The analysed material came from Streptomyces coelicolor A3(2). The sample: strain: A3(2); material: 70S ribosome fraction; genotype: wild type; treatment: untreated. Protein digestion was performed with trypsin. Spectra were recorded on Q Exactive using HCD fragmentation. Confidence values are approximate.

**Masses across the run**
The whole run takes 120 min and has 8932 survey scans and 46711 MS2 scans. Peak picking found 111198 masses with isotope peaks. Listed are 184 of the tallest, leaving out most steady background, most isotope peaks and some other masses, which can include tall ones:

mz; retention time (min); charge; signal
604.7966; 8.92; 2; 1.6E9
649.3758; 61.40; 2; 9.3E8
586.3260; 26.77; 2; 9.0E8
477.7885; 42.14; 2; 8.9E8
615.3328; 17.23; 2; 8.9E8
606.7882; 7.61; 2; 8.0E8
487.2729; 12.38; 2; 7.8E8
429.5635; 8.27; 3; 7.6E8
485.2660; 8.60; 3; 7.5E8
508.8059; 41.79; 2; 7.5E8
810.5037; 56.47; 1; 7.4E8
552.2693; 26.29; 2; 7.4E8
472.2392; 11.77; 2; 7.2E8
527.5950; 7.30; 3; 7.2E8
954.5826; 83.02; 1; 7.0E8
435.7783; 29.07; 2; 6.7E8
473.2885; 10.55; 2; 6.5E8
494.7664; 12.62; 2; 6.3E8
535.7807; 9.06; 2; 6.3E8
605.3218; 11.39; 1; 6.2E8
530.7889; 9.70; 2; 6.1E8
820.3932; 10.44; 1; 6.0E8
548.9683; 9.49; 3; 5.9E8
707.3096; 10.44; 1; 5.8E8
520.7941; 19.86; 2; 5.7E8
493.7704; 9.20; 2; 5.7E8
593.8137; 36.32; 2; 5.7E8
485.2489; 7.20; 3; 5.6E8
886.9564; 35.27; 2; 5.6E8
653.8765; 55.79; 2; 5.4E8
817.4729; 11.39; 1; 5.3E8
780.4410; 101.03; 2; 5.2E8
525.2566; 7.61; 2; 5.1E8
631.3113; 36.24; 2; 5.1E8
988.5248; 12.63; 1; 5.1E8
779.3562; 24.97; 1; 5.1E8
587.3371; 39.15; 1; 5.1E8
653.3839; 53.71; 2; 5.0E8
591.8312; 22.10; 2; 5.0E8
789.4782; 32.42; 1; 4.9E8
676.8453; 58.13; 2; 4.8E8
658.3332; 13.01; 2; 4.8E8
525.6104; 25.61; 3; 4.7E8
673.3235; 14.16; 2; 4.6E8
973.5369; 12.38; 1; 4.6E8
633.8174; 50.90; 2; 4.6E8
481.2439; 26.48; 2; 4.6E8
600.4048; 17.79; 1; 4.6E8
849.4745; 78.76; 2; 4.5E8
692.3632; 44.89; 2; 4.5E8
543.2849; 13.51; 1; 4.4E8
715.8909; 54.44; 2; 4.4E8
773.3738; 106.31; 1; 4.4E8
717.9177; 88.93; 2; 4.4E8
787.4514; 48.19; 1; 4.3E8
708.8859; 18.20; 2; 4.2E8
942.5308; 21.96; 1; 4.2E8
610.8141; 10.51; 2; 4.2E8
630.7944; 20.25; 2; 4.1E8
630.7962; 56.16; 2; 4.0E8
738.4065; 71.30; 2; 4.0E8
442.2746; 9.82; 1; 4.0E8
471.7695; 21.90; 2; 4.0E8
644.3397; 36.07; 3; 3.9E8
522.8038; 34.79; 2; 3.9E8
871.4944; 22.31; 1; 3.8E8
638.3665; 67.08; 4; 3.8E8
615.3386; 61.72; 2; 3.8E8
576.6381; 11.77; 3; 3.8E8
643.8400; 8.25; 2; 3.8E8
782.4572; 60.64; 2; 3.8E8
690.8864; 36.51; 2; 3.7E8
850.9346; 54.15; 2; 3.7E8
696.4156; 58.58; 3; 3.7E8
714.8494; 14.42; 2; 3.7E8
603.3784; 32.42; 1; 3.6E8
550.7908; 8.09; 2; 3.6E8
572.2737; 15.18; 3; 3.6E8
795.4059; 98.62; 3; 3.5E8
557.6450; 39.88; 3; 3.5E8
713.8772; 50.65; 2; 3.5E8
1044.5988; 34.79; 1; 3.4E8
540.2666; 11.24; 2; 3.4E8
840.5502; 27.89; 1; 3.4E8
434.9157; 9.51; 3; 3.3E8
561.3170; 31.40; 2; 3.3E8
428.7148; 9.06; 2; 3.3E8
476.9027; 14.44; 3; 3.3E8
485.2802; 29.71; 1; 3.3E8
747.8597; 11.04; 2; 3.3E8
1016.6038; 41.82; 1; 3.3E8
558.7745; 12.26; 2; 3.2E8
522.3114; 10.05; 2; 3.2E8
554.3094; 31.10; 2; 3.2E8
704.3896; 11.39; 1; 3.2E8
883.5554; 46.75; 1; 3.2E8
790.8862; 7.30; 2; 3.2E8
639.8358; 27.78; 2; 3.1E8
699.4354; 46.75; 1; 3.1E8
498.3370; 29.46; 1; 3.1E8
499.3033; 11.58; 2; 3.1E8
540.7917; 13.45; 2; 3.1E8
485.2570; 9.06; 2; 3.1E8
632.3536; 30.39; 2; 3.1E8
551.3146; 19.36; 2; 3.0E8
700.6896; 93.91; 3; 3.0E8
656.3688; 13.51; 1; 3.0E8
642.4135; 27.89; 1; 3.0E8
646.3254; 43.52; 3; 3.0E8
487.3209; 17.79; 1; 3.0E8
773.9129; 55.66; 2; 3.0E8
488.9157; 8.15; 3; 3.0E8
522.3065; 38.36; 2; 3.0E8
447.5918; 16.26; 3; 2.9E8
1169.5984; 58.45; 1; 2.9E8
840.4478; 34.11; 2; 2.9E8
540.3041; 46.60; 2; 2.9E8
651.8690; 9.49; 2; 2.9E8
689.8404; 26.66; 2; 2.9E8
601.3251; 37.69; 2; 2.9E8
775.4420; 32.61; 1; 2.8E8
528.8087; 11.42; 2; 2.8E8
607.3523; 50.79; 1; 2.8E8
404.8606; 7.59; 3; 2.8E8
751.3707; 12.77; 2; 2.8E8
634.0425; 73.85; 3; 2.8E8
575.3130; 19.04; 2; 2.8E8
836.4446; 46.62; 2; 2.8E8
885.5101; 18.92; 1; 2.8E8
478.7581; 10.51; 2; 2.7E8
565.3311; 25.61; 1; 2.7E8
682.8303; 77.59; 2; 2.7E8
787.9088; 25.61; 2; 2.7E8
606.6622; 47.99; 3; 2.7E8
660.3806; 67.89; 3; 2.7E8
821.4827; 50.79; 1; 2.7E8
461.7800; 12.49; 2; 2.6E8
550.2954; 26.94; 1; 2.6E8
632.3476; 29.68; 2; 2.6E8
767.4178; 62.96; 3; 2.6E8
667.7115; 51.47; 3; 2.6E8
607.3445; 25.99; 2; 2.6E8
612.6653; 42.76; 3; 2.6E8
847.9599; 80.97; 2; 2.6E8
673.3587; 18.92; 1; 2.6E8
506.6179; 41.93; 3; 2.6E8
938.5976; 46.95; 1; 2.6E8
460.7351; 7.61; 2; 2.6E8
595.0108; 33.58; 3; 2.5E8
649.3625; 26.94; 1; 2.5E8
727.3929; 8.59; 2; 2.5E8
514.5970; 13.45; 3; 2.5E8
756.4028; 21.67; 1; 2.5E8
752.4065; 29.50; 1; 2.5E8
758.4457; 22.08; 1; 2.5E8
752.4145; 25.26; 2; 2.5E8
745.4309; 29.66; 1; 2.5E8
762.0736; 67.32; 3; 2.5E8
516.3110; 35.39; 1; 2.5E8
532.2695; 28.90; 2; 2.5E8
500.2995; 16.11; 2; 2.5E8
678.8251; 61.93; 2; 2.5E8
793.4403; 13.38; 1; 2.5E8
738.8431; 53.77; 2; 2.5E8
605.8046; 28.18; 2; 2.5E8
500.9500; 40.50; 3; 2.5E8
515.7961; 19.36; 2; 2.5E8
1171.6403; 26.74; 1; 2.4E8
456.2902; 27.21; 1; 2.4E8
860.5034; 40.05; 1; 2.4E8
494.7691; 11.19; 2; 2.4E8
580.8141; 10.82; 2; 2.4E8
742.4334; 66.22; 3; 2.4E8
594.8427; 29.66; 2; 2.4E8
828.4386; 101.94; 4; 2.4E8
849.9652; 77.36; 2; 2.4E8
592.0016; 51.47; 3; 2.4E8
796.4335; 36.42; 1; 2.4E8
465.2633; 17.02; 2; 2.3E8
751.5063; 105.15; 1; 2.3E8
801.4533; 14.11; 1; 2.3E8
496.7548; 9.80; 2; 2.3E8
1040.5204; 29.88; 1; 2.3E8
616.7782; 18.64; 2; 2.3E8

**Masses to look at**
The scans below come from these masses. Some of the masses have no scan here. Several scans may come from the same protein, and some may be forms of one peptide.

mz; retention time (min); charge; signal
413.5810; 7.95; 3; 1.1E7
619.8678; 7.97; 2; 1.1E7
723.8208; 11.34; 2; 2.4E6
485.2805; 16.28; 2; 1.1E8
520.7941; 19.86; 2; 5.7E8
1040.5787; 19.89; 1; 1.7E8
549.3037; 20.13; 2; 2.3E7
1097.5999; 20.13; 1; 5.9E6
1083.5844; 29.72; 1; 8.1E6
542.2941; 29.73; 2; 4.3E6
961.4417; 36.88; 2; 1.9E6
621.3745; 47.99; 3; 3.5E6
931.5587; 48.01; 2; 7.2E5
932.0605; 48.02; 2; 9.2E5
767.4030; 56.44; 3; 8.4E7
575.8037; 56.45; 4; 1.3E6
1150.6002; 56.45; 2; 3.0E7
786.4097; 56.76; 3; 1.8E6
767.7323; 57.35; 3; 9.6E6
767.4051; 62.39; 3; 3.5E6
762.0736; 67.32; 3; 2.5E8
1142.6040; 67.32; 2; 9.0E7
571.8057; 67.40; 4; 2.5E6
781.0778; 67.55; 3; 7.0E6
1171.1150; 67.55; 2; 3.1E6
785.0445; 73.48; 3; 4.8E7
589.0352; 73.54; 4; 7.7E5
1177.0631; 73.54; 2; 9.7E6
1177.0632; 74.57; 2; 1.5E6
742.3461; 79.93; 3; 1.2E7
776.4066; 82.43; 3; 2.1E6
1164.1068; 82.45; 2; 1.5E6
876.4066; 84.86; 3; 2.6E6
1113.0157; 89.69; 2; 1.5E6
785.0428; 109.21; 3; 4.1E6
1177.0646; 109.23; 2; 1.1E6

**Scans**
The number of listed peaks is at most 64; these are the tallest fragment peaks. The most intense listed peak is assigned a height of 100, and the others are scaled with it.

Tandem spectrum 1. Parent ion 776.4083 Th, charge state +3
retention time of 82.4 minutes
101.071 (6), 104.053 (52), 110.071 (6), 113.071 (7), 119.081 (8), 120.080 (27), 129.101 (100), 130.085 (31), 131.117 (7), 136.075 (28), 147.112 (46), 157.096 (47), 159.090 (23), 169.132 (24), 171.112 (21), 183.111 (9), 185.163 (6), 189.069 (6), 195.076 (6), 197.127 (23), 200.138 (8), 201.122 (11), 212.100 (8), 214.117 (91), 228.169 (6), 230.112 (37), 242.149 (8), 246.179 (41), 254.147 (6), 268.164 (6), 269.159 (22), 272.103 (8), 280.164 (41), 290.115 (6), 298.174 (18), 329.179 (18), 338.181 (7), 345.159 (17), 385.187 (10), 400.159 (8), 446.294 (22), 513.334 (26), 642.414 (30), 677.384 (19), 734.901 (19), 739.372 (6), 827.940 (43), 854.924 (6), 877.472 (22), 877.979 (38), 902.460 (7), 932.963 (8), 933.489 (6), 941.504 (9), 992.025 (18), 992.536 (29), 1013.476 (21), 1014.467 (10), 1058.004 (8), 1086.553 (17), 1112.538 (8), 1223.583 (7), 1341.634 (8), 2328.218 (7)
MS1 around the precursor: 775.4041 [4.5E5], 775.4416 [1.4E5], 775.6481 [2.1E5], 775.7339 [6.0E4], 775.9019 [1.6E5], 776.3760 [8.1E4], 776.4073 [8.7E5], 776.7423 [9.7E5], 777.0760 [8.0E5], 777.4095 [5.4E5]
Interpretation: [Carbamyl]-LGMTQVWDENNRVVPVTVVK
P(correct): 85%
Not ruled out: none of these (confidence 15%)
Identified fragments: 101.071 [immonium Q] | 104.053 [immonium M] | 129.101 [a1] | 130.085 [y1-NH3] | 147.112 [y1] | 157.096 [b1] | 159.090 [immonium W] | 169.132 [internal VP-CO] | 183.111 [internal VT-H2O] | 189.069 [internal GM] | 197.127 [internal VP] | 201.122 [internal VT] | 212.100 [internal TQ-H2O] | 214.117 [b2] | 228.169 [y2-H2O] | 230.112 [internal TQ] | 246.179 [y2] | 272.103 [internal GMT-H2O] | 280.164 [internal PVT-H2O] | 290.115 [internal GMT] | 298.174 [internal PVT] | 329.179 [internal TQV] | 345.159 [b3] | 446.294 [y4] | 642.414 [y6] | 677.384 [y12^2] | 734.901 [y13^2] | 827.940 [y14^2] | 877.472 [y15^2] | 877.979 [y15^2 isotope] | 941.504 [y16^2] | 992.025 [y17^2]

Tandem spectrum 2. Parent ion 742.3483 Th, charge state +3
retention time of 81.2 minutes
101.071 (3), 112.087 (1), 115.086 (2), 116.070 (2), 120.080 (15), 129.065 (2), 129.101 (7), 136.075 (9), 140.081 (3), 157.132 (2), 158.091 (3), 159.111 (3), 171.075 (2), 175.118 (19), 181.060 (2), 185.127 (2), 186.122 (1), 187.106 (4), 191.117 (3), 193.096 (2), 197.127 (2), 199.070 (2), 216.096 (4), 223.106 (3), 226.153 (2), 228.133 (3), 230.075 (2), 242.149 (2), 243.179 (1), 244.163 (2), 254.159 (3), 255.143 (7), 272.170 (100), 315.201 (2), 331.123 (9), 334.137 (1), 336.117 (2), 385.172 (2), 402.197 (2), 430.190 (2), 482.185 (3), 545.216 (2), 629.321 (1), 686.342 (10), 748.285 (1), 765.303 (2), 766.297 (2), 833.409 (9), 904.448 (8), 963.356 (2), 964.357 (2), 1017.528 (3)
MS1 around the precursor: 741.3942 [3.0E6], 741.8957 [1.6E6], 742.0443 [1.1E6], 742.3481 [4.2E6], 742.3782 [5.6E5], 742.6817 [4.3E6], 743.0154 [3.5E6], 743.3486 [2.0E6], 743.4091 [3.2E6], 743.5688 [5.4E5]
Interpretation: TNDVDGYESVQIAFGEIDPR
P(correct): 99%
Not ruled out: none in contention
Identified fragments: 101.071 [immonium Q] | 112.087 [immonium R-NH3] | 120.080 [immonium F] | 136.075 [immonium Y] | 157.132 [internal IA-CO] | 158.091 [y1-NH3] | 159.111 [internal SV-CO] | 175.118 [y1] | 185.127 [internal IA] | 187.106 [internal SV] | 199.070 [b2-NH3] | 216.096 [b2] | 228.133 [internal VQ] | 230.075 [internal ND] | 242.149 [internal QI] | 254.159 [y2-H2O] | 255.143 [y2-NH3] | 272.170 [y2] | 331.123 [b3] | 334.137 [internal FGE] | 336.117 [internal DGY] | 402.197 [a4] | 430.190 [b4] | 545.216 [b5] | 629.321 [y5] | 686.342 [y6] | 765.303 [b7] | 833.409 [y7] | 904.448 [y8] | 963.356 [b9-H2O] | 1017.528 [y9]

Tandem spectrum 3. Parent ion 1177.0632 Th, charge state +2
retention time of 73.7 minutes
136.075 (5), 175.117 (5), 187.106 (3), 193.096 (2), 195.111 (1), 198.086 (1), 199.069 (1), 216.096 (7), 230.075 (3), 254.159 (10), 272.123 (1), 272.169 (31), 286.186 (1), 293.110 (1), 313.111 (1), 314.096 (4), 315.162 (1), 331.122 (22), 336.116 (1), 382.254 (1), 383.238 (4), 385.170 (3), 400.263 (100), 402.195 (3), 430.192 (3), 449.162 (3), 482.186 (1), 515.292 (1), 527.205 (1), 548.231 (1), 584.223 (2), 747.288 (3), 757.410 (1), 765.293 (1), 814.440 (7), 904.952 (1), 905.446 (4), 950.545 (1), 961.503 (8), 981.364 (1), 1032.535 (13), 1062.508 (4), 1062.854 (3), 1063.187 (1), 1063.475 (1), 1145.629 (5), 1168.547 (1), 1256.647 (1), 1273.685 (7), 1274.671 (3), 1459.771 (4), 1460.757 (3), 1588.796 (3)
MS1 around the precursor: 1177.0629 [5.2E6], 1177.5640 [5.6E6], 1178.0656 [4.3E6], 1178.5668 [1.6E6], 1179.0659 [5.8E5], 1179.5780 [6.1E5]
Relative to scan 2, the neutral mass is about 128.09 Da heavier. Recurring here: that scan's b2, b3, b4 and b7. Shifted by that mass: that scan's y2 to 400.263 (y3 here), y5 to 757.410 (y6 here), y6 to 814.440 (y7 here), y7 to 961.503 (y8 here), y8 to 1032.535 (y9 here).
Interpretation: TNDVDGYESVQIAFGEIDPRK
P(correct): 99%
Not ruled out: none in contention
Identified fragments: 136.075 [immonium Y] | 187.106 [internal SV] | 198.086 [b2-H2O] | 199.069 [b2-NH3] | 216.096 [b2] | 230.075 [internal ND] | 254.159 [internal PR] | 272.123 [internal VDG] | 286.186 [y2-NH3] | 293.110 [internal YE] | 313.111 [b3-H2O] | 314.096 [b3-NH3] | 315.162 [internal SVQ] | 331.122 [b3] | 336.116 [internal DGY] | 382.254 [y3-H2O] | 383.238 [y3-NH3] | 400.263 [y3] | 402.195 [a4] | 430.192 [b4] | 515.292 [y4] | 527.205 [b5-H2O] | 584.223 [b6-H2O] | 747.288 [b7-H2O] | 757.410 [y6] | 765.293 [b7] | 814.440 [y7] | 904.952 [y16^2] | 961.503 [y8] | 981.364 [b9] | 1032.535 [y9] | 1145.629 [y10] | 1168.547 [p-NH3^2] | 1256.647 [y11-NH3] | 1273.685 [y11] | 1459.771 [y13] | 1588.796 [y14]

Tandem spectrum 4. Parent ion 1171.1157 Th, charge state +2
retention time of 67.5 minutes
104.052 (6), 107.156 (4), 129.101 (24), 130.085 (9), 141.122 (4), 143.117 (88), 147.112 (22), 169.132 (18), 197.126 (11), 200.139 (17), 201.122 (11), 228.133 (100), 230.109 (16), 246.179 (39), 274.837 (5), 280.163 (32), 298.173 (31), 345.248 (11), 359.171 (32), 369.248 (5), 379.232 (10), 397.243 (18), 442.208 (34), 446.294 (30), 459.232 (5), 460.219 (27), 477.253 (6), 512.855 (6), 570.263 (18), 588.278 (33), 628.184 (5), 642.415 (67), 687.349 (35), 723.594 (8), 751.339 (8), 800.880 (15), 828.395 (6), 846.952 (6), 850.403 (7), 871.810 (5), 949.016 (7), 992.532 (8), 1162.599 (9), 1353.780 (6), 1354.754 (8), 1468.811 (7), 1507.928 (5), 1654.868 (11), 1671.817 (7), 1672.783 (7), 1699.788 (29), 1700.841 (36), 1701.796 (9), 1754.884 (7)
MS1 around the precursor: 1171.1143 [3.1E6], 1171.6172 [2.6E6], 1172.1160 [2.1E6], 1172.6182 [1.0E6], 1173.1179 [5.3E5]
Relative to scan 1, the neutral mass is about 14.01 Da heavier. The peaks in common include scan 1's y1, y2, y4 and y6. Moved by the same mass: that scan's b2 to 228.133, b3 to 359.171.
Interpretation: [Carbamidomethyl]-LGMTQVWDENNRVVPVTVVK
P(correct): 75%
Not ruled out: none of these (confidence 25%)
Identified fragments: 104.052 [immonium M] | 129.101 [y1-H2O] | 130.085 [y1-NH3] | 143.117 [a1] | 147.112 [y1] | 169.132 [internal VP-CO] | 197.126 [internal VP] | 200.139 [a2] | 201.122 [internal VT] | 228.133 [b2] | 230.109 [internal TQ] | 246.179 [y2] | 280.163 [internal PVT-H2O] | 298.173 [internal PVT] | 345.248 [y3] | 359.171 [b3] | 397.243 [internal VPVT] | 442.208 [b4-H2O] | 446.294 [y4] | 460.219 [b4] | 570.263 [b5-H2O] | 588.278 [b5] | 642.415 [y6] | 687.349 [b6] | 751.339 [b12^2] | 800.880 [b13^2] | 850.403 [b14^2] | 1162.599 [p-NH3^2] | 1353.780 [y12] | 1468.811 [y13] | 1654.868 [y14] | 1671.817 [a14] | 1699.788 [b14]

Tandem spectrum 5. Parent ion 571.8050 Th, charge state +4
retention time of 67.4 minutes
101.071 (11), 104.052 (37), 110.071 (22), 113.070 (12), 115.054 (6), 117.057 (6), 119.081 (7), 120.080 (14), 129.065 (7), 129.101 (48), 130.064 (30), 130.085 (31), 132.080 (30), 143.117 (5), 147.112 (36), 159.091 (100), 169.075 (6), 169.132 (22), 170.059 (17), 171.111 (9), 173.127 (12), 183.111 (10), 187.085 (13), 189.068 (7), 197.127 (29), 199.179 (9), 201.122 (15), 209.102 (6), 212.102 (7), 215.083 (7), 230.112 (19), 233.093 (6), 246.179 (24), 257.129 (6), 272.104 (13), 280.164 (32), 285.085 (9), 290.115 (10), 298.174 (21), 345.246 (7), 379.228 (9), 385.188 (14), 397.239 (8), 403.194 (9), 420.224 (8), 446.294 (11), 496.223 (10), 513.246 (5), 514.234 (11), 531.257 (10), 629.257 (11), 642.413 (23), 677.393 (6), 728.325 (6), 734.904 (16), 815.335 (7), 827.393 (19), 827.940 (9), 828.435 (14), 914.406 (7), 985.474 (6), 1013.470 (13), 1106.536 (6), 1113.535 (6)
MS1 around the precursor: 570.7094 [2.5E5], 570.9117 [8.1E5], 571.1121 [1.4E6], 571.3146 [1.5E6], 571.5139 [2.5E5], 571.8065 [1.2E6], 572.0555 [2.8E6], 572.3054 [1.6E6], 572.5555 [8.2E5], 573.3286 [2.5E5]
Against scan 1, the neutral mass is about 43.01 Da lighter. Shared peaks include scan 1's y1, y2, y4, y6, y12^2, y13^2 and y14^2. Shifted by that mass: that scan's b2 to 171.111.
Interpretation: LGMTQVWDENNRVVPVTVVK
P(correct): 99%
Not ruled out: none in contention
Identified fragments: 101.071 [immonium Q] | 104.052 [immonium M] | 129.101 [y1-H2O] | 130.085 [y1-NH3] | 143.117 [a2] | 147.112 [y1] | 159.091 [immonium W] | 171.111 [b2] | 173.127 [y3^2] | 246.179 [y2] | 272.104 [internal GMT-H2O] | 280.164 [internal PVT-H2O] | 290.115 [internal GMT] | 298.174 [internal PVT] | 345.246 [y3] | 385.188 [b4-H2O] | 397.239 [internal VPVT] | 403.194 [b4] | 446.294 [y4] | 513.246 [b5-H2O] | 514.234 [b5-NH3] | 531.257 [b5] | 642.413 [y6] | 677.393 [y12^2] | 734.904 [y13^2] | 827.940 [y14^2] | 828.435 [y14^2 isotope] | 914.406 [b8-NH3]

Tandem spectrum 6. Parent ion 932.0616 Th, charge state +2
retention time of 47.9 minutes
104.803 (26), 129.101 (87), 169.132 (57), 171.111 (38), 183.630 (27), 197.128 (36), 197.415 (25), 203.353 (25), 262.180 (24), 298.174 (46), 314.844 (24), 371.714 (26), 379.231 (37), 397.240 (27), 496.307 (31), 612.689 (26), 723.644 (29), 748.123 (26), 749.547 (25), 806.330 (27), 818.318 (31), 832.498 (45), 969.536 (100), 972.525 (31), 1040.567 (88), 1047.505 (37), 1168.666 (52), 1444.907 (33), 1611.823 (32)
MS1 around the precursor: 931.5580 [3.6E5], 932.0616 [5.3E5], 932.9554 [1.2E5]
Interpretation: VVPVTVVKAGPNVVTQVR picked at isotope +1
P(correct): 85%
Not ruled out: none of these (confidence 15%)
Identified fragments: 298.174 [internal PVT] | 397.240 [internal VPVT] | 496.307 [b5] | 969.536 [y9] | 1040.567 [y10] | 1168.666 [y11]

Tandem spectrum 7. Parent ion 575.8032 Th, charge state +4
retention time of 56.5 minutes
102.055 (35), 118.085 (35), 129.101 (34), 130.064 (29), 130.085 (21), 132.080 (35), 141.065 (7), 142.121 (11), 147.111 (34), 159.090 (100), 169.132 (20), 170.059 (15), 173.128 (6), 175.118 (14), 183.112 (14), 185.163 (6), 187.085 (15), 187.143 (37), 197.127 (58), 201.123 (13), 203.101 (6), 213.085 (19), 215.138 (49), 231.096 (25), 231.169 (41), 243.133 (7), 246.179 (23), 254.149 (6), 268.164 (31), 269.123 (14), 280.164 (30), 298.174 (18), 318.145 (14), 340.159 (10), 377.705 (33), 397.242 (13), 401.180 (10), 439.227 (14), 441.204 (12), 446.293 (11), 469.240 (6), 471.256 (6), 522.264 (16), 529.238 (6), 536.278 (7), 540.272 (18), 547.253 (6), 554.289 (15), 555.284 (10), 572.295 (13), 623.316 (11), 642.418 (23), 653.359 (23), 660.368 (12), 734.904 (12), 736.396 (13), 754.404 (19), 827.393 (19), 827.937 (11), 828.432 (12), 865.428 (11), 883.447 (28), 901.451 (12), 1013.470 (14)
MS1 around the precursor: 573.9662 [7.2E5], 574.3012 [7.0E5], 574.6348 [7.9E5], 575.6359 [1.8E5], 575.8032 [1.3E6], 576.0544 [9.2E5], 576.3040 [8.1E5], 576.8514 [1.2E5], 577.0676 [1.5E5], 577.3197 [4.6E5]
Relative to scan 5, the neutral mass is about 15.99 Da heavier. The peaks in common include scan 5's y1, y2, y3^2, y4, y6, y13^2 and y14^2. Shifted by that mass: scan 5's b5 to 547.253.
Interpretation: LGM[Oxidation]TQVWDENNRVVPVTVVK
P(correct): 90%
Not ruled out: none in contention
Identified fragments: 102.055 [immonium E] | 129.101 [y1-H2O] | 130.085 [y1-NH3] | 147.111 [y1] | 159.090 [immonium W] | 173.128 [y3^2] | 215.138 [y4-NH3^2] | 246.179 [y2] | 254.149 [b3-CH4SO] | 280.164 [internal PVT-H2O] | 298.174 [internal PVT] | 318.145 [b3] | 397.242 [internal VPVT] | 401.180 [b4-H2O] | 446.293 [y4] | 529.238 [b5-H2O] | 547.253 [b5] | 642.418 [y6] | 734.904 [y13^2] | 827.937 [y14^2] | 828.432 [y14^2 isotope]

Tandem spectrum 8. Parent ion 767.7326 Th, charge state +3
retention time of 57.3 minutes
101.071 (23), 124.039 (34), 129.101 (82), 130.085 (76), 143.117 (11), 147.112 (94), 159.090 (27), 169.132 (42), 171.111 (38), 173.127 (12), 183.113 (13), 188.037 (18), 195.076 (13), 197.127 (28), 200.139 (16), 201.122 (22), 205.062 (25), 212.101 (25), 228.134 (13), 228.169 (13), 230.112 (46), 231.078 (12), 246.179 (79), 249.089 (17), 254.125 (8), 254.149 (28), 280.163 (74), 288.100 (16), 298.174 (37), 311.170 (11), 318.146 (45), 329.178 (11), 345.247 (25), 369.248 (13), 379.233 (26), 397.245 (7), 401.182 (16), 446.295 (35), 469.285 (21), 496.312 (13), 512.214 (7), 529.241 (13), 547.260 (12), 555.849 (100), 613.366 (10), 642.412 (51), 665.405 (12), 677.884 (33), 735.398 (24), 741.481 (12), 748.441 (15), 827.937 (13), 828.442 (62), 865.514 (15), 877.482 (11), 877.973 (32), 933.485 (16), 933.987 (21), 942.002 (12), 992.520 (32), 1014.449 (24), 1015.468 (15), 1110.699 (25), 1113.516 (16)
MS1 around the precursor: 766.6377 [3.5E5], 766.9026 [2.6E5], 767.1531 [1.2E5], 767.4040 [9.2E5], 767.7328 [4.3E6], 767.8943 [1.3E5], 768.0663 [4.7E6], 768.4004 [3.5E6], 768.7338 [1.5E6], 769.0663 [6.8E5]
Relative to scan 7, the neutral mass is about 0.99 Da heavier. The peaks in common include scan 7's b3, y1, y2, y3^2, y4 and y6. Moved by the same mass, divided by the ion's charge: that scan's y13^2 to 735.398, y14^2 to 828.442.
Interpretation: LGM[Oxidation]TQVWDEN[Deamidated]NRVVPVTVVK
P(correct): 98%
Not ruled out: none in contention
Identified fragments: 101.071 [immonium Q] | 129.101 [y1-H2O] | 130.085 [y1-NH3] | 143.117 [a2] | 147.112 [y1] | 159.090 [immonium W] | 169.132 [internal VP-CO] | 171.111 [b2] | 173.127 [y3^2] | 183.113 [internal VT-H2O] | 197.127 [internal VP] | 200.139 [internal QV-CO] | 201.122 [internal VT] | 205.062 [internal GM[Oxidation]] | 212.101 [internal TQ-H2O] | 228.134 [internal QV] | 228.169 [y2-H2O] | 230.112 [internal TQ] | 231.078 [internal M[Oxidation]T-H2O] | 246.179 [y2] | 249.089 [internal M[Oxidation]T] | 254.149 [b3-CH4SO] | 280.163 [internal PVT-H2O] | 298.174 [internal PVT] | 311.170 [internal TQV-H2O] | 318.146 [b3] | 329.178 [internal TQV] | 345.247 [y3] | 397.245 [internal VPVT] | 401.182 [b4-H2O] | 446.295 [y4] | 469.285 [internal NRVV] | 496.312 [internal PVTVV] | 529.241 [b5-H2O] | 555.849 [y10^2] | 613.366 [y11^2] | 642.412 [y6] | 677.884 [y12^2] | 735.398 [y13^2] | 741.481 [y7] | 828.442 [y14^2] | 877.973 [y15^2] | 933.485 [y16-NH3^2] | 933.987 [y16-NH3^2 isotope] | 942.002 [y16^2] | 992.520 [y17^2] | 1110.699 [y10]

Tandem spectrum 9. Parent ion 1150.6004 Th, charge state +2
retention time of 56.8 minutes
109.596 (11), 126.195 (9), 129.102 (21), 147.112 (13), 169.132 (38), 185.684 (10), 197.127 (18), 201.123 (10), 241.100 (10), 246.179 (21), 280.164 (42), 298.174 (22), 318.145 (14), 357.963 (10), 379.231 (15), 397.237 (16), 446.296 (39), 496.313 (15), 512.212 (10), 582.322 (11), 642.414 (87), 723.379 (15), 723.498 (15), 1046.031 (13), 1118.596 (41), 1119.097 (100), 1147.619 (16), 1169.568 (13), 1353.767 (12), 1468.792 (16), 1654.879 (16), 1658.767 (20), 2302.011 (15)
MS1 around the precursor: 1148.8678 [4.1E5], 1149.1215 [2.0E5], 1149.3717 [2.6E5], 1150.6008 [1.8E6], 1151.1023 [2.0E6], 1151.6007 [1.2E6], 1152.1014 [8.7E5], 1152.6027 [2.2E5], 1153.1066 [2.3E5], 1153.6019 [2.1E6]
The same neutral mass as scan 7, in a different charge state and at about the same time. The peaks in common include that scan's b3, y1, y2, y4 and y6.
Interpretation: LGM[Oxidation]TQVWDENNRVVPVTVVK
P(correct): 90%
Not ruled out: none in contention
Identified fragments: 129.102 [y1-H2O] | 147.112 [y1] | 246.179 [y2] | 280.164 [internal PVT-H2O] | 298.174 [internal PVT] | 318.145 [b3] | 446.296 [y4] | 582.322 [b6-CH4SO] | 642.414 [y6] | 1118.596 [p-CH4SO^2] | 1119.097 [p-CH4SO^2 isotope] | 1353.767 [y12] | 1468.792 [y13] | 1654.879 [y14] | 1658.767 [b14]

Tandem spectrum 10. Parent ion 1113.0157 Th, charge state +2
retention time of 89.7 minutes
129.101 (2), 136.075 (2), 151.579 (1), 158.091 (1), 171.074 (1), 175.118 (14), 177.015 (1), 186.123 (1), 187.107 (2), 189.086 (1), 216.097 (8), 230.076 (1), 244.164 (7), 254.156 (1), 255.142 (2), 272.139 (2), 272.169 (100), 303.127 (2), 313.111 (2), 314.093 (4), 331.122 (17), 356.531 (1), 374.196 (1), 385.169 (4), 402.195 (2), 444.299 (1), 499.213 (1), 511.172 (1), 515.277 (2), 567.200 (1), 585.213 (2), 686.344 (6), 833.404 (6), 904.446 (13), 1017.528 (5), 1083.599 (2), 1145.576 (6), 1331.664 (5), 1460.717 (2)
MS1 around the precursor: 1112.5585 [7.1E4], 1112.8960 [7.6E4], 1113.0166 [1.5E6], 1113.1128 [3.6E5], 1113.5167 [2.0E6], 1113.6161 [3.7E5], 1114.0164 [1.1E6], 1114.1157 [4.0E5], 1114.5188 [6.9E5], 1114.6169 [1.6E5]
Same neutral mass as scan 2, at another charge, but 8 min later. Recurring here: scan 2's b2, b3, y1, y2, y6, y7, y8 and y9.
Interpretation: TNDVDGYESVQIAFGEIDPR
P(correct): 99%
Not ruled out: none in contention
Identified fragments: 136.075 [immonium Y] | 158.091 [y1-NH3] | 175.118 [y1] | 187.107 [internal SV] | 216.097 [b2] | 230.076 [internal ND] | 255.142 [y2-NH3] | 272.169 [y2] | 303.127 [a3] | 313.111 [b3-H2O] | 314.093 [b3-NH3] | 331.122 [b3] | 585.213 [b6-NH3] | 686.344 [y6] | 833.404 [y7] | 904.446 [y8] | 1017.528 [y9] | 1145.576 [y10] | 1331.664 [y12] | 1460.717 [y13]

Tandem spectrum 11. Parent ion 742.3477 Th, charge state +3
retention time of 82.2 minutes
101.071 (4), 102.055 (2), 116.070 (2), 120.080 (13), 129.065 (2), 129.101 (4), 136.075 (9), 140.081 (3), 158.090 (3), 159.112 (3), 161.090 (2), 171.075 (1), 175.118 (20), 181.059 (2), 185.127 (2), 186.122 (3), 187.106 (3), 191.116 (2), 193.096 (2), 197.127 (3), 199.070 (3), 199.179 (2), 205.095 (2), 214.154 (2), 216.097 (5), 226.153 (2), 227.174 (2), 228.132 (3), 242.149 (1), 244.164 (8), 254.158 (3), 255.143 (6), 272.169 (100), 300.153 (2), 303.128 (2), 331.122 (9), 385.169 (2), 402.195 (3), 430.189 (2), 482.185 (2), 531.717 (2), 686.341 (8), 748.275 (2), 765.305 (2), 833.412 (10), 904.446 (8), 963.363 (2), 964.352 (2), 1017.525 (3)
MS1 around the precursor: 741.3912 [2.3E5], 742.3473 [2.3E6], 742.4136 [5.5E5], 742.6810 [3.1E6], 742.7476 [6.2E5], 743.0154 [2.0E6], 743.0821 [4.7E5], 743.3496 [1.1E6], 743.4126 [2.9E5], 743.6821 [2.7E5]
Same precursor as scan 2. The peaks in common include that scan's b4, b7, y1, y2, y6, y7, y8 and y9.
Interpretation: TNDVDGYESVQIAFGEIDPR
P(correct): 99%
Not ruled out: none in contention
Identified fragments: 101.071 [immonium Q] | 102.055 [immonium E] | 120.080 [immonium F] | 136.075 [immonium Y] | 158.090 [y1-NH3] | 159.112 [internal SV-CO] | 175.118 [y1] | 185.127 [internal IA] | 187.106 [internal SV] | 199.070 [b2-NH3] | 205.095 [internal FG] | 214.154 [internal QI-CO] | 216.097 [b2] | 228.132 [internal VQ] | 242.149 [internal QI] | 254.158 [y2-H2O] | 255.143 [y2-NH3] | 272.169 [y2] | 300.153 [internal GEI] | 303.128 [a3] | 331.122 [b3] | 402.195 [a4] | 430.189 [b4] | 686.341 [y6] | 748.275 [b7-NH3] | 765.305 [b7] | 833.412 [y7] | 904.446 [y8] | 963.363 [b9-H2O] | 964.352 [b9-NH3] | 1017.525 [y9]

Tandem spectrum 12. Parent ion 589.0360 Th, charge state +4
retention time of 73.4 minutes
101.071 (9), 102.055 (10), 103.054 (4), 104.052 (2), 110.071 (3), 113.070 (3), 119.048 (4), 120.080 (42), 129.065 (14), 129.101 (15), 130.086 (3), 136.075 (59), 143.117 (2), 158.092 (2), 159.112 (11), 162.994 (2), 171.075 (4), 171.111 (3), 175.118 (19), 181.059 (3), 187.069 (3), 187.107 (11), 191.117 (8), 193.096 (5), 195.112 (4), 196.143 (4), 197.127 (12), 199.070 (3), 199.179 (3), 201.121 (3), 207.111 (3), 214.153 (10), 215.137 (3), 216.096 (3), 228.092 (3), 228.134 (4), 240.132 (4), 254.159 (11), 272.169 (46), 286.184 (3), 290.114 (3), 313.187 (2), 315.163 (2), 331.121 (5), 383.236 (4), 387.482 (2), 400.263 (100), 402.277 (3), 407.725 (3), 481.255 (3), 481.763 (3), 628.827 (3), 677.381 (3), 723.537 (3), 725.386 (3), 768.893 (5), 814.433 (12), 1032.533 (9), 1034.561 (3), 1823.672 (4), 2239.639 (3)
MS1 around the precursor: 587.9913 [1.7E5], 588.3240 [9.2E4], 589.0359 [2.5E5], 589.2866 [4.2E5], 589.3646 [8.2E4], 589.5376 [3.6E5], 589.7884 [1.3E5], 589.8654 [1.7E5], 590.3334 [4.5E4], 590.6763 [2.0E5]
The same neutral mass as scan 3, in a different charge state and at about the same time. Shared peaks include that scan's b2, b3, y3, y7 and y9.
Interpretation: TNDVDGYESVQIAFGEIDPRK
P(correct): 90%
Not ruled out: none in contention
Identified fragments: 101.071 [immonium Q] | 102.055 [immonium E] | 120.080 [immonium F] | 129.101 [y1-H2O] | 130.086 [y1-NH3] | 136.075 [immonium Y] | 159.112 [internal SV-CO] | 187.069 [internal GE] | 187.107 [internal SV] | 199.070 [b2-NH3] | 216.096 [b2] | 228.134 [internal VQ] | 254.159 [internal PR] | 286.184 [y2-NH3] | 315.163 [internal SVQ] | 331.121 [b3] | 383.236 [y3-NH3] | 400.263 [y3] | 407.725 [y7^2] | 481.255 [y8^2] | 628.827 [y11-NH3^2] | 814.433 [y7] | 1032.533 [y9]

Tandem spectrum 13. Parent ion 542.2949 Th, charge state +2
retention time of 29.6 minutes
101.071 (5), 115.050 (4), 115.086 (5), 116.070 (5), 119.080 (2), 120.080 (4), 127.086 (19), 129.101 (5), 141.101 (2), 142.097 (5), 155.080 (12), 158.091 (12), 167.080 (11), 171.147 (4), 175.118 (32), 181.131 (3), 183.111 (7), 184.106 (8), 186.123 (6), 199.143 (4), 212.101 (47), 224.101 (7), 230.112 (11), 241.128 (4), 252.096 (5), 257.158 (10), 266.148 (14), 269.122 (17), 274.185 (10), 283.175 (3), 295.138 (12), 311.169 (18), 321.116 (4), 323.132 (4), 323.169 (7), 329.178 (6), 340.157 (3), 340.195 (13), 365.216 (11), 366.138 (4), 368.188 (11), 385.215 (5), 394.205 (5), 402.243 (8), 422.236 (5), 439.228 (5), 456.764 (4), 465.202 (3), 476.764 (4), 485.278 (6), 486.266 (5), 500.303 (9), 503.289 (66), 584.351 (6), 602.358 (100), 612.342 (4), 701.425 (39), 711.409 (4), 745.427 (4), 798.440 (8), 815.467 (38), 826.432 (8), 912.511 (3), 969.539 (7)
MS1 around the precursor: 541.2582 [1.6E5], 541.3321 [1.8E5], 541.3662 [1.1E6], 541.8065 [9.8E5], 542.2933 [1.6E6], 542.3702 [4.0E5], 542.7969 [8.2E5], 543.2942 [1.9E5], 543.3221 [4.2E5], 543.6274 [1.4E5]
Interpretation: [Carbamyl]-AGPNVVTQVR
P(correct): 90%
Not ruled out: none in contention
Identified fragments: 101.071 [immonium Q] | 115.050 [b1] | 127.086 [internal GP-CO] | 155.080 [internal GP] | 158.091 [y1-NH3] | 171.147 [internal VV-CO] | 175.118 [y1] | 184.106 [internal PN-CO] | 199.143 [internal VV] | 212.101 [internal PN] | 230.112 [internal TQ] | 241.128 [a3] | 257.158 [y2-NH3] | 269.122 [b3] | 274.185 [y2] | 311.169 [internal PNV] | 329.178 [internal VTQ] | 366.138 [b4-NH3] | 368.188 [internal GPNV] | 385.215 [y3-NH3] | 402.243 [y3] | 456.764 [y8^2] | 465.202 [b5-NH3] | 476.764 [y9-NH3^2] | 485.278 [y9^2] | 486.266 [y4-NH3] | 503.289 [y4] | 584.351 [y5-H2O] | 602.358 [y5] | 701.425 [y6] | 798.440 [y7-NH3] | 815.467 [y7] | 912.511 [y8] | 969.539 [y9]

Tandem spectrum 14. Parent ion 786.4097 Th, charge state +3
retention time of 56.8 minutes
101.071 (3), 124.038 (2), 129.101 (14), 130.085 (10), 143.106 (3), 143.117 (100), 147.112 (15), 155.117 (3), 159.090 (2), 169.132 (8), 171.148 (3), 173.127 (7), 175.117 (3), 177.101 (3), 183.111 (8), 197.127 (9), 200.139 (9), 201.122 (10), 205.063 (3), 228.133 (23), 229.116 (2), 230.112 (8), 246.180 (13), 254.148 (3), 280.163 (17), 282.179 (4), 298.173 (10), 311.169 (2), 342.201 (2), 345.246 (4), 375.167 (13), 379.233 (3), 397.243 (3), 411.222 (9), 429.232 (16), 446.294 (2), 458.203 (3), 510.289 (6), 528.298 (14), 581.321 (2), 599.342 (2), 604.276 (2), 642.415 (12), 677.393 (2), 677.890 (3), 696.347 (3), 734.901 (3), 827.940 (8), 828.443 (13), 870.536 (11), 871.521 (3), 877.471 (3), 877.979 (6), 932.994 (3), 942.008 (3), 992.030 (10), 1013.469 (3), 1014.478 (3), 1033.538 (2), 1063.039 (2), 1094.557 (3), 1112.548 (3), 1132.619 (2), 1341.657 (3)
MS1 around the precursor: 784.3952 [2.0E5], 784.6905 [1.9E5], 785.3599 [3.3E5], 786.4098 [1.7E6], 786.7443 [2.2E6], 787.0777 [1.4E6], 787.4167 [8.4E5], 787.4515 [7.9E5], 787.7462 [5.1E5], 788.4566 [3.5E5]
Against scan 9, this peptide measures about 57.02 Da heavier. Shared peaks include that scan's y1, y2, y4 and y6. Shifted by that mass: that scan's b3 to 375.167.
Interpretation: [Carbamidomethyl]-LGM[Oxidation]TQVWDENNRVVPVTVVK
P(correct): 70%
Not ruled out: none of these (confidence 30%)
Identified fragments: 101.071 [immonium Q] | 129.101 [y1-H2O] | 130.085 [y1-NH3] | 143.117 [a1] | 147.112 [y1] | 159.090 [immonium W] | 169.132 [internal VP-CO] | 173.127 [y3^2] | 183.111 [internal VT-H2O] | 197.127 [internal VP] | 200.139 [a2] | 201.122 [internal VT] | 205.063 [internal GM[Oxidation]] | 228.133 [b2] | 230.112 [internal TQ] | 246.180 [y2] | 280.163 [internal PVT-H2O] | 298.173 [internal PVT] | 311.169 [b3-CH4SO] | 345.246 [y3] | 375.167 [b3] | 397.243 [internal VPVT] | 446.294 [y4] | 458.203 [b4-H2O] | 604.276 [b5] | 642.415 [y6] | 677.393 [y12^2] | 677.890 [y12^2 isotope] | 734.901 [y13^2] | 827.940 [y14^2] | 828.443 [y14^2 isotope] | 877.471 [y15^2] | 932.994 [y16-NH3^2] | 992.030 [y17^2]

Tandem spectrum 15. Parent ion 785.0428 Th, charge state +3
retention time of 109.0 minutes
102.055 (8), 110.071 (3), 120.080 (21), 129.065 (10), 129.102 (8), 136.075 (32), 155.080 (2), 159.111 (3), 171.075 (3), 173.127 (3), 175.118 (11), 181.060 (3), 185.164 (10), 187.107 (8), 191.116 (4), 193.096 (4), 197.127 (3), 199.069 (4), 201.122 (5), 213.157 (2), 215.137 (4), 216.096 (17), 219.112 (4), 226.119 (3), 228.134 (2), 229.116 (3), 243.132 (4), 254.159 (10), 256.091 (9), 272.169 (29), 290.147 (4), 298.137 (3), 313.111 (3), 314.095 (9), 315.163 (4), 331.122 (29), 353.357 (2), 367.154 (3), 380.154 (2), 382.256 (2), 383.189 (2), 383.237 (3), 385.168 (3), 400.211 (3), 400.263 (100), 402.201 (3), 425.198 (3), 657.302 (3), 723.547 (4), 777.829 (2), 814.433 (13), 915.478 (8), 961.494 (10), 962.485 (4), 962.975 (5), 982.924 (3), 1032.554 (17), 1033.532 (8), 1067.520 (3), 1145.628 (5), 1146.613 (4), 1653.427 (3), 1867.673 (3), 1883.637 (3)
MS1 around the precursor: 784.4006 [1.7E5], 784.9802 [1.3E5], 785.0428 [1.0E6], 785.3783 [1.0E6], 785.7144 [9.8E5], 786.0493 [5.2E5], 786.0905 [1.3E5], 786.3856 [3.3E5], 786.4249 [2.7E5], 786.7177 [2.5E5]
Same neutral mass as scan 3, at another charge, but 35 min later. Shared peaks include scan 3's b2, b3, y3, y7, y8, y9 and y10.
Interpretation: TNDVDGYESVQIAFGEIDPRK
P(correct): 90%
Not ruled out: none in contention
Identified fragments: 102.055 [immonium E] | 120.080 [immonium F] | 129.102 [y1-H2O] | 136.075 [immonium Y] | 159.111 [internal SV-CO] | 187.107 [internal SV] | 191.116 [internal AF-CO] | 199.069 [b2-NH3] | 201.122 [internal ID-CO] | 215.137 [internal EI-CO] | 216.096 [b2] | 219.112 [internal AF] | 228.134 [internal VQ] | 229.116 [internal ID] | 243.132 [internal EI] | 254.159 [internal PR] | 313.111 [b3-H2O] | 314.095 [b3-NH3] | 315.163 [internal SVQ] | 331.122 [b3] | 382.256 [y3-H2O] | 383.237 [y3-NH3] | 400.263 [y3] | 814.433 [y7] | 961.494 [y8] | 962.485 [y17^2] | 1032.554 [y9] | 1145.628 [y10]

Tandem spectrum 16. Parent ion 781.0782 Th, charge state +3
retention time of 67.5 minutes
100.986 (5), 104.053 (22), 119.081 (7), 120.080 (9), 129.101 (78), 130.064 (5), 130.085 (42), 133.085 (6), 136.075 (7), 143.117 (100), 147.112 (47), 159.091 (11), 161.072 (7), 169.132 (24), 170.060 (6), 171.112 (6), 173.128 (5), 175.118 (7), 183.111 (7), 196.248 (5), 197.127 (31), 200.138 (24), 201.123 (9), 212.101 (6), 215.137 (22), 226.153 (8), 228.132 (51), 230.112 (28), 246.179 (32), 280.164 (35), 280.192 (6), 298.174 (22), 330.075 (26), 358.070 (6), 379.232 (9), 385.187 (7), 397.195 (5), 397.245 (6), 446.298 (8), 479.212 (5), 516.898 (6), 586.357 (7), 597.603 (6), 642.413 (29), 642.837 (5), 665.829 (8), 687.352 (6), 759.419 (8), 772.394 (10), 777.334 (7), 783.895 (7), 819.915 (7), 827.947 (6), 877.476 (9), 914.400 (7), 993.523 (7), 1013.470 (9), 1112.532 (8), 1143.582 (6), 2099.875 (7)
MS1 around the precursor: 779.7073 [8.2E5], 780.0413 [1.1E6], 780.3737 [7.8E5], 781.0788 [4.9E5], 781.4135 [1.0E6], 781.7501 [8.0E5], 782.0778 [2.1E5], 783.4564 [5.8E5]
Interpretation: [Carbamidomethyl]-LGMTQVWDENNRVVPVTVVK
P(correct): 40%
Not ruled out: none of these (confidence 60%)
Identified fragments: 104.053 [immonium M] | 129.101 [y1-H2O] | 130.085 [y1-NH3] | 143.117 [a1] | 147.112 [y1] | 159.091 [immonium W] | 169.132 [internal VP-CO] | 171.112 [b1] | 173.128 [y3^2] | 183.111 [internal VT-H2O] | 197.127 [internal VP] | 200.138 [a2] | 201.123 [internal VT] | 212.101 [internal TQ-H2O] | 215.137 [y4-NH3^2] | 228.132 [b2] | 230.112 [internal TQ] | 246.179 [y2] | 280.164 [internal PVT-H2O] | 298.174 [internal PVT] | 446.298 [y4] | 642.413 [y6] | 687.352 [b6] | 827.947 [y14^2] | 877.476 [y15^2]

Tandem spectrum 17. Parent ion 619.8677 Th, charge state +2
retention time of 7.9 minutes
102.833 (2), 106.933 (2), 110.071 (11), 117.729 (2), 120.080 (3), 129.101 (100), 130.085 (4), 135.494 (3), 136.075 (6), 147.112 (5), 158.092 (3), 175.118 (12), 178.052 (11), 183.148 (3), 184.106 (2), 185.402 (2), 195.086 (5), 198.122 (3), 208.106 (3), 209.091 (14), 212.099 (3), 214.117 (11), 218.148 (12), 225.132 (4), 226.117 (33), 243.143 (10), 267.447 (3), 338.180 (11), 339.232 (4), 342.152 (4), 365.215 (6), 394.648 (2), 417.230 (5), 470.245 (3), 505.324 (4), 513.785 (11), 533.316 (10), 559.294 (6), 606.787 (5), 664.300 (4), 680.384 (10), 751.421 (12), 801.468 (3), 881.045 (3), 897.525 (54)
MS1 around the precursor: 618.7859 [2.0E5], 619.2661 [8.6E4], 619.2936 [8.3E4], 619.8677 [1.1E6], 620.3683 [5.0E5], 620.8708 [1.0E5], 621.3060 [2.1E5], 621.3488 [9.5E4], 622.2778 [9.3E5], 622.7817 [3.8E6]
Interpretation: VNKPLKGHFAK
P(correct): 99%
Not ruled out: none in contention
Identified fragments: 110.071 [immonium H] | 120.080 [immonium F] | 129.101 [y1-H2O] | 130.085 [y1-NH3] | 147.112 [y1] | 214.117 [b2] | 218.148 [y2] | 342.152 [internal GHF] | 365.215 [y3] | 470.245 [internal KGHF] | 533.316 [internal PLKGH] | 559.294 [y5] | 680.384 [internal PLKGHF] | 897.525 [y8]

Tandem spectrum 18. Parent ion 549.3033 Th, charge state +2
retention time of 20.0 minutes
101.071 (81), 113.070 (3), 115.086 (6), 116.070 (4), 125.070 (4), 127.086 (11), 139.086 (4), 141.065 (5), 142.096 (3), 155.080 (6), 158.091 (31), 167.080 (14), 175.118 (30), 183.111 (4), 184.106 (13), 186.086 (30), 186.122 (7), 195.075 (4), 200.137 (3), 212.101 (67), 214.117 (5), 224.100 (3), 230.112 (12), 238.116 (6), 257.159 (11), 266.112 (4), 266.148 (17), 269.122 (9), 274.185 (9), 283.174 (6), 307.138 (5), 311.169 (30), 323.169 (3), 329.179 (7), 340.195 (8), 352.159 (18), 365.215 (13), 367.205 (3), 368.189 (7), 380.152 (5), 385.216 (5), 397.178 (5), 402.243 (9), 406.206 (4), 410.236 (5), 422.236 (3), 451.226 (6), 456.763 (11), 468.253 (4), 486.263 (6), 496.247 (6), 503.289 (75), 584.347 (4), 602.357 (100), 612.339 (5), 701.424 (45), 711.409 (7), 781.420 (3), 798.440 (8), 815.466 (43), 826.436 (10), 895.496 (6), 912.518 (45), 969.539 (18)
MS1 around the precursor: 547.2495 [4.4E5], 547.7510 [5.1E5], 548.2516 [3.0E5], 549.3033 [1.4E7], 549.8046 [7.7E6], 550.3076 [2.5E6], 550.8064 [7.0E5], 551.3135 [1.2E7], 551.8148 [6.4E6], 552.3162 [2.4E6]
Compared with scan 13, this peptide measures about 14.02 Da heavier. Recurring here: scan 13's y3, y4, y5, y6, y7, y8, y8^2 and y9.
Interpretation: [Carbamidomethyl]-AGPNVVTQVR
P(correct): 85%
Not ruled out: none of these (confidence 15%)
Identified fragments: 101.071 [a1] | 127.086 [internal GP-CO] | 155.080 [internal GP] | 158.091 [a2] | 175.118 [y1] | 184.106 [internal PN-CO] | 186.086 [b2] | 186.122 [internal NV-CO] | 212.101 [internal PN] | 214.117 [internal NV] | 230.112 [internal TQ] | 257.159 [y2-NH3] | 269.122 [internal GPN] | 274.185 [y2] | 311.169 [internal PNV] | 329.179 [internal VTQ] | 368.189 [internal GPNV] | 380.152 [b4-NH3] | 385.216 [y3-NH3] | 397.178 [b4] | 402.243 [y3] | 410.236 [internal PNVV] | 456.763 [y8^2] | 468.253 [a5] | 486.263 [y4-NH3] | 496.247 [b5] | 503.289 [y4] | 584.347 [y5-H2O] | 602.357 [y5] | 701.424 [y6] | 798.440 [y7-NH3] | 815.466 [y7] | 895.496 [y8-NH3] | 912.518 [y8] | 969.539 [y9]

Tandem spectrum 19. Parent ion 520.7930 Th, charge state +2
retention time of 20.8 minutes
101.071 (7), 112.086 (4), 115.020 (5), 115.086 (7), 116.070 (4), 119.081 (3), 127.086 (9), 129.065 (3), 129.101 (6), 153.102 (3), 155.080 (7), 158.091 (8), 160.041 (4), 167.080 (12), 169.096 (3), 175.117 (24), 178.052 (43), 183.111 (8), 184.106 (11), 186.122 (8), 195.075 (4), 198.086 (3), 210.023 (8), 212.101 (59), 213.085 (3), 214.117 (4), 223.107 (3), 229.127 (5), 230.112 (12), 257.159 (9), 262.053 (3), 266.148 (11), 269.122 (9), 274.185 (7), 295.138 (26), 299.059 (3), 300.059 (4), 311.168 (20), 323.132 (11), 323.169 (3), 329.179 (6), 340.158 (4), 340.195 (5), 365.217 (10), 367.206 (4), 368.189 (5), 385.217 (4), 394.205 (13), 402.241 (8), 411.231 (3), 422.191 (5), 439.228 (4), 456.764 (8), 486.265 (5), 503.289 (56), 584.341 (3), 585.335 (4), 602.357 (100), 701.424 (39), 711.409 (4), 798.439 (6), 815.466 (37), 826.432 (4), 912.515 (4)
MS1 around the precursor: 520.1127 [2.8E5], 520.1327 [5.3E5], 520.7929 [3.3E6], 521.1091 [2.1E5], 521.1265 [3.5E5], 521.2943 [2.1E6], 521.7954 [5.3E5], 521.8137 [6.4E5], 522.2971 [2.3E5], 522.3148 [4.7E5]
Compared with scan 18, the neutral mass is about 57.02 Da lighter. Shared peaks include that scan's y2, y3, y4, y5, y6, y7, y8 and y8^2. Moved by the same mass: that scan's b2 to 129.065, b4 to 340.158, b5 to 439.228.
Interpretation: AGPNVVTQVR
P(correct): 99%
Not ruled out: none in contention
Identified fragments: 101.071 [a2] | 112.086 [immonium R-NH3] | 127.086 [internal GP-CO] | 129.065 [b2] | 155.080 [internal GP] | 158.091 [y1-NH3] | 175.117 [y1] | 184.106 [internal PN-CO] | 186.122 [internal NV-CO] | 212.101 [internal PN] | 214.117 [internal NV] | 230.112 [internal TQ] | 257.159 [y2-NH3] | 269.122 [internal GPN] | 274.185 [y2] | 311.168 [internal PNV] | 323.132 [b4-NH3] | 329.179 [internal VTQ] | 340.158 [b4] | 368.189 [internal GPNV] | 385.217 [y3-NH3] | 402.241 [y3] | 411.231 [a5] | 439.228 [b5] | 456.764 [y8^2] | 486.265 [y4-NH3] | 503.289 [y4] | 584.341 [y5-H2O] | 585.335 [y5-NH3] | 602.357 [y5] | 701.424 [y6] | 798.439 [y7-NH3] | 815.466 [y7] | 912.515 [y8]

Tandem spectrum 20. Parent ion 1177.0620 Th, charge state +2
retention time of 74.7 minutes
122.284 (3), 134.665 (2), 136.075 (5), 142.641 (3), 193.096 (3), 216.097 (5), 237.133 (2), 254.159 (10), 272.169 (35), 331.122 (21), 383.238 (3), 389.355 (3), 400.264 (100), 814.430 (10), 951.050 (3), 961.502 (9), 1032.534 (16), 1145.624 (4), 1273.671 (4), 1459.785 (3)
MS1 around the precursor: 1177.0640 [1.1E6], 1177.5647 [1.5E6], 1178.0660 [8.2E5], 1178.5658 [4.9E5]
Same precursor as scan 3. The peaks in common include scan 3's b3, y3, y7, y8, y9, y10, y11 and y13.
Interpretation: TNDVDGYESVQIAFGEIDPRK
P(correct): 90%
Not ruled out: none in contention
Identified fragments: 136.075 [immonium Y] | 216.097 [b2] | 254.159 [internal PR] | 331.122 [b3] | 383.238 [y3-NH3] | 400.264 [y3] | 814.430 [y7] | 961.502 [y8] | 1032.534 [y9] | 1145.624 [y10] | 1273.671 [y11] | 1459.785 [y13]

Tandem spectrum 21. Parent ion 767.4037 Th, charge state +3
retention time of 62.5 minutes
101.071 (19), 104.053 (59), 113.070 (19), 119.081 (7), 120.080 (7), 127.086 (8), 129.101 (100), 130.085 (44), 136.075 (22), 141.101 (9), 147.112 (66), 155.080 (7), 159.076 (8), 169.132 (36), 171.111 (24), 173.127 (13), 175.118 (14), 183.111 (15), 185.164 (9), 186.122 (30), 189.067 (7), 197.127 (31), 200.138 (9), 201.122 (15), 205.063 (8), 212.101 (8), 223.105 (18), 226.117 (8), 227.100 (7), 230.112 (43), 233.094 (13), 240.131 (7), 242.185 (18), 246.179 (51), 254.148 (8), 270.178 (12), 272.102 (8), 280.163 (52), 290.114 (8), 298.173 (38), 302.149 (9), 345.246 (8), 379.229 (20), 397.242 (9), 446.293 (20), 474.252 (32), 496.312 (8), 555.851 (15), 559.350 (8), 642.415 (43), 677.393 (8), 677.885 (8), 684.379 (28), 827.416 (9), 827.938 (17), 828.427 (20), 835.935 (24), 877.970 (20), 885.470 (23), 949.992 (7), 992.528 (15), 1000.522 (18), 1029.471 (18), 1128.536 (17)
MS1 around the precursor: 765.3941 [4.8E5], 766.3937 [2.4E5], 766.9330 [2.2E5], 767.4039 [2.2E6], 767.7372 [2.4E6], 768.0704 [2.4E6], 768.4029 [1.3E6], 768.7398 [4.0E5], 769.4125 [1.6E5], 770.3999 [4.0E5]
The same neutral mass as scan 9, in a different charge state, but 6 min later. Shared peaks include scan 9's y1, y2, y4 and y6.
Interpretation: LGM[Oxidation]TQVWDENNRVVPVTVVK
P(correct): 60%
Not ruled out: LGMTQVW[Oxidation]DENNRVVPVTVVK (confidence 30%)
Too few site-determining ions to place the modification firmly.
Identified fragments, taking the likeliest candidate: 101.071 [immonium Q] | 104.053 [immonium M] | 129.101 [y1-H2O] | 130.085 [y1-NH3] | 147.112 [y1] | 171.111 [b2] | 173.127 [y3^2] | 246.179 [y2] | 254.148 [b3-CH4SO] | 280.163 [internal PVT-H2O] | 298.173 [internal PVT] | 345.246 [y3] | 397.242 [internal VPVT] | 446.293 [y4] | 496.312 [internal PVTVV] | 555.851 [y10^2] | 642.415 [y6] | 677.393 [y12^2] | 827.938 [y14^2]

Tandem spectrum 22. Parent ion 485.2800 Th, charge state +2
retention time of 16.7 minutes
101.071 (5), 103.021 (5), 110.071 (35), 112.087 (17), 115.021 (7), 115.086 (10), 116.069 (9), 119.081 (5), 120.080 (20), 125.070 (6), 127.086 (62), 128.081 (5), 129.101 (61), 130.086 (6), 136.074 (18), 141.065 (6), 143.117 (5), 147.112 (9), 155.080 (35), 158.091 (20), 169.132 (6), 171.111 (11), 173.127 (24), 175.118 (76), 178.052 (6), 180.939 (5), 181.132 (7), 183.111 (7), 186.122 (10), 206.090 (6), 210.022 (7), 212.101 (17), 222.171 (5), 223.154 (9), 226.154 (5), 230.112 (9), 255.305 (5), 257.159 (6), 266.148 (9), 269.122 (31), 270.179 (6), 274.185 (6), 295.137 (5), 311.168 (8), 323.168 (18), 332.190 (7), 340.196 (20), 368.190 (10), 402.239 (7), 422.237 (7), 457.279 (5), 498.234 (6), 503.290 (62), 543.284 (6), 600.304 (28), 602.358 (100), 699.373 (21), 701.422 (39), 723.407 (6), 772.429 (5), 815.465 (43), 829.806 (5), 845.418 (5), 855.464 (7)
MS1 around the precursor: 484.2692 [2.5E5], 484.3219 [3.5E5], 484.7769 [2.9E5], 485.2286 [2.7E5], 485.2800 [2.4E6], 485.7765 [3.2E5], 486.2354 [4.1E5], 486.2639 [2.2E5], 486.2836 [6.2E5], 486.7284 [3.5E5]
Compared with scan 19, this peptide measures about 71.03 Da lighter. The peaks in common include that scan's y1, y2, y3, y4, y5, y6 and y7.
Interpretation: GPNVVTQVR
P(correct): 90%
Not ruled out: none in contention
Identified fragments: 101.071 [immonium Q] | 112.087 [immonium R-NH3] | 127.086 [a2] | 155.080 [b2] | 158.091 [y1-NH3] | 175.118 [y1] | 212.101 [internal PN] | 230.112 [internal TQ] | 257.159 [y2-NH3] | 269.122 [b3] | 274.185 [y2] | 311.168 [internal PNV] | 340.196 [a4] | 368.190 [b4] | 402.239 [y3] | 503.290 [y4] | 602.358 [y5] | 701.422 [y6] | 815.465 [y7]

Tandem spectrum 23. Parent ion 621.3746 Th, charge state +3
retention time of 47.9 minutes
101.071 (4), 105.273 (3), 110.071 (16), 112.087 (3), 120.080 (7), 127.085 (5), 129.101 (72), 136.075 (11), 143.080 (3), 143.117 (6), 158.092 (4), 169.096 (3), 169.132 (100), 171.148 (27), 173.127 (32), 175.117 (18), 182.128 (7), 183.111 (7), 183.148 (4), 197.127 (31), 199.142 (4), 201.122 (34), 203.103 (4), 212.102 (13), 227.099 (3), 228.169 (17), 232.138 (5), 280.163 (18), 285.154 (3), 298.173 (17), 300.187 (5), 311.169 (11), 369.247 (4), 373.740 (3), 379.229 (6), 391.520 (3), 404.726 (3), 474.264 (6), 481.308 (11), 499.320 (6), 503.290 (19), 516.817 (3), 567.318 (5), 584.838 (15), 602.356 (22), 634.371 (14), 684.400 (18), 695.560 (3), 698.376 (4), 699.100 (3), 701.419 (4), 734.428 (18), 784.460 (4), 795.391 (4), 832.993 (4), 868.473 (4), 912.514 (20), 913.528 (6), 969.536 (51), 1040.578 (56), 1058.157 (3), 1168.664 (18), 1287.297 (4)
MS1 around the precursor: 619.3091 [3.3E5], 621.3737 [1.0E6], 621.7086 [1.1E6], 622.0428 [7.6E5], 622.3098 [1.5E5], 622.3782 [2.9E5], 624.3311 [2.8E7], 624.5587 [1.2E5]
Compared with scan 18, the neutral mass is about 764.51 Da heavier. Shared peaks include scan 18's y1, y4, y5, y6, y8 and y9.
Interpretation: VVPVTVVKAGPNVVTQVR
P(correct): 99%
Not ruled out: none in contention
Identified fragments: 101.071 [immonium Q] | 112.087 [immonium R-NH3] | 158.092 [y1-NH3] | 171.148 [a2] | 175.117 [y1] | 199.142 [b2] | 280.163 [internal PVT-H2O] | 298.173 [internal PVT] | 300.187 [internal VTV] | 311.169 [internal PNV] | 503.290 [y4] | 584.838 [y11^2] | 602.356 [y5] | 634.371 [y12^2] | 684.400 [y6-NH3] | 701.419 [y6] | 734.428 [y14^2] | 912.514 [y8] | 969.536 [y9] | 1040.578 [y10] | 1168.664 [y11]

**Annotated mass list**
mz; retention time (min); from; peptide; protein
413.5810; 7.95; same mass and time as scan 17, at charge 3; VNKPLKGHFAK; rplC
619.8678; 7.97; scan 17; VNKPLKGHFAK; rplC
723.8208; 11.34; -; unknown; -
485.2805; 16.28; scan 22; GPNVVTQVR; rplC
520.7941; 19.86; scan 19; AGPNVVTQVR; rplC
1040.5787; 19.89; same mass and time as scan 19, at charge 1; AGPNVVTQVR; rplC
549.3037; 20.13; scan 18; [Carbamidomethyl]-AGPNVVTQVR; rplC
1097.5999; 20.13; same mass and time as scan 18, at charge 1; [Carbamidomethyl]-AGPNVVTQVR; rplC
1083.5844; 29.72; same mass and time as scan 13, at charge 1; [Carbamyl]-AGPNVVTQVR; rplC
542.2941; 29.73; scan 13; [Carbamyl]-AGPNVVTQVR; rplC
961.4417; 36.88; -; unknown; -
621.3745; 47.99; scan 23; VVPVTVVKAGPNVVTQVR; rplC
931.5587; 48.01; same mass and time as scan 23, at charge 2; VVPVTVVKAGPNVVTQVR; rplC
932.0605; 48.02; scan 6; VVPVTVVKAGPNVVTQVR picked at isotope +1; rplC
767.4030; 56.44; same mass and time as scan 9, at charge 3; LGM[Oxidation]TQVWDENNRVVPVTVVK; rplC
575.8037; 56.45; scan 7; LGM[Oxidation]TQVWDENNRVVPVTVVK; rplC
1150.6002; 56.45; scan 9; LGM[Oxidation]TQVWDENNRVVPVTVVK; rplC
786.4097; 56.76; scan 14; [Carbamidomethyl]-LGM[Oxidation]TQVWDENNRVVPVTVVK (uncertain); rplC, if the peptide is right
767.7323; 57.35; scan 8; LGM[Oxidation]TQVWDEN[Deamidated]NRVVPVTVVK; rplC
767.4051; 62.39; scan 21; LGM[Oxidation]TQVWDENNRVVPVTVVK (site uncertain); rplC
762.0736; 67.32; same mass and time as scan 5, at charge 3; LGMTQVWDENNRVVPVTVVK; rplC
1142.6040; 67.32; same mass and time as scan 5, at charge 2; LGMTQVWDENNRVVPVTVVK; rplC
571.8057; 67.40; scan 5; LGMTQVWDENNRVVPVTVVK; rplC
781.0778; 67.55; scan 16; [Carbamidomethyl]-LGMTQVWDENNRVVPVTVVK (only a guess); rplC, if the peptide is right
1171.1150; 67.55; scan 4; [Carbamidomethyl]-LGMTQVWDENNRVVPVTVVK (uncertain); rplC, if the peptide is right
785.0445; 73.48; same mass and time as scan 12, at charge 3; TNDVDGYESVQIAFGEIDPRK; rplC
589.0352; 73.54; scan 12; TNDVDGYESVQIAFGEIDPRK; rplC
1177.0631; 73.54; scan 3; TNDVDGYESVQIAFGEIDPRK; rplC
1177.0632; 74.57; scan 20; TNDVDGYESVQIAFGEIDPRK; rplC
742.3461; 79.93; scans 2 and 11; TNDVDGYESVQIAFGEIDPR; rplC
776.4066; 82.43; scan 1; [Carbamyl]-LGMTQVWDENNRVVPVTVVK; rplC
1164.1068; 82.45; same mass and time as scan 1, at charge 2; [Carbamyl]-LGMTQVWDENNRVVPVTVVK; rplC
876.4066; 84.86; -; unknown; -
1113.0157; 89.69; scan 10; TNDVDGYESVQIAFGEIDPR; rplC
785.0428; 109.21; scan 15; TNDVDGYESVQIAFGEIDPRK; rplC
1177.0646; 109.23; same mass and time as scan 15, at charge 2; TNDVDGYESVQIAFGEIDPRK; rplC

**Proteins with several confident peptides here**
- Scans 1, 2, 3, 5, 6, 7, 8, 9, 10, 11, 12, 13, 15, 17, 18, 19, 20, 21, 22 and 23: 7 peptides of Large ribosomal subunit protein uL3 (rplC, Q9L0E0). These scans cover residues 13-74 of its 214 residues. Scans 4, 14 and 16 may belong here too.